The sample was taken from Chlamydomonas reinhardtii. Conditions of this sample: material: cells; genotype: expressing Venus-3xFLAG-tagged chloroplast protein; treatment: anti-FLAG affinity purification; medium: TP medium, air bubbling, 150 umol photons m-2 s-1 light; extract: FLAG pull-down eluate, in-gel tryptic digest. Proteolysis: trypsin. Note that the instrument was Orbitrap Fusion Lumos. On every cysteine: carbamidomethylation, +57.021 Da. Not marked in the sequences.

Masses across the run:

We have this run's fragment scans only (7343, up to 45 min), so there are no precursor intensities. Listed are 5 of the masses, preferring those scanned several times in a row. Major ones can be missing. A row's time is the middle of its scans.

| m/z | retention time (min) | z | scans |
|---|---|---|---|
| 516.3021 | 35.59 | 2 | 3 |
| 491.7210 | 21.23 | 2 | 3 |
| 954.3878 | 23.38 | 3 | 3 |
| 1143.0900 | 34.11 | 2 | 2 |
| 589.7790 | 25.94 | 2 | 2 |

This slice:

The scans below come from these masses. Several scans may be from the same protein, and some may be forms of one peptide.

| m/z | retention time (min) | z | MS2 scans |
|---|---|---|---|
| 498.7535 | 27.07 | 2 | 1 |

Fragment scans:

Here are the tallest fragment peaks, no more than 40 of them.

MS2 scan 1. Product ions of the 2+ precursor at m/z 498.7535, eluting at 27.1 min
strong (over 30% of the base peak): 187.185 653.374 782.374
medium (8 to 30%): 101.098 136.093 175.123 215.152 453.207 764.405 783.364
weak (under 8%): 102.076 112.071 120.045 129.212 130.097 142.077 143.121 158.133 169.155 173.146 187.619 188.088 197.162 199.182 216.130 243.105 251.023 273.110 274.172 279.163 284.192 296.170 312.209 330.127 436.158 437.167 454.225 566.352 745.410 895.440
Interpreted peaks: 175.123 [y1]; 453.207 [y3]; 782.374 [y6]; 895.440 [y7]; 273.110 [y2-NH3]; 783.364 [y6 isotope]
Putative IDs: {"TLESIYDR": "99%"}
From: Ocp3 (OCP3, B0F9V8)

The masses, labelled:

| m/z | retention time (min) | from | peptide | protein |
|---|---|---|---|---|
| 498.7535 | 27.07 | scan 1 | TLESIYDR | OCP3 |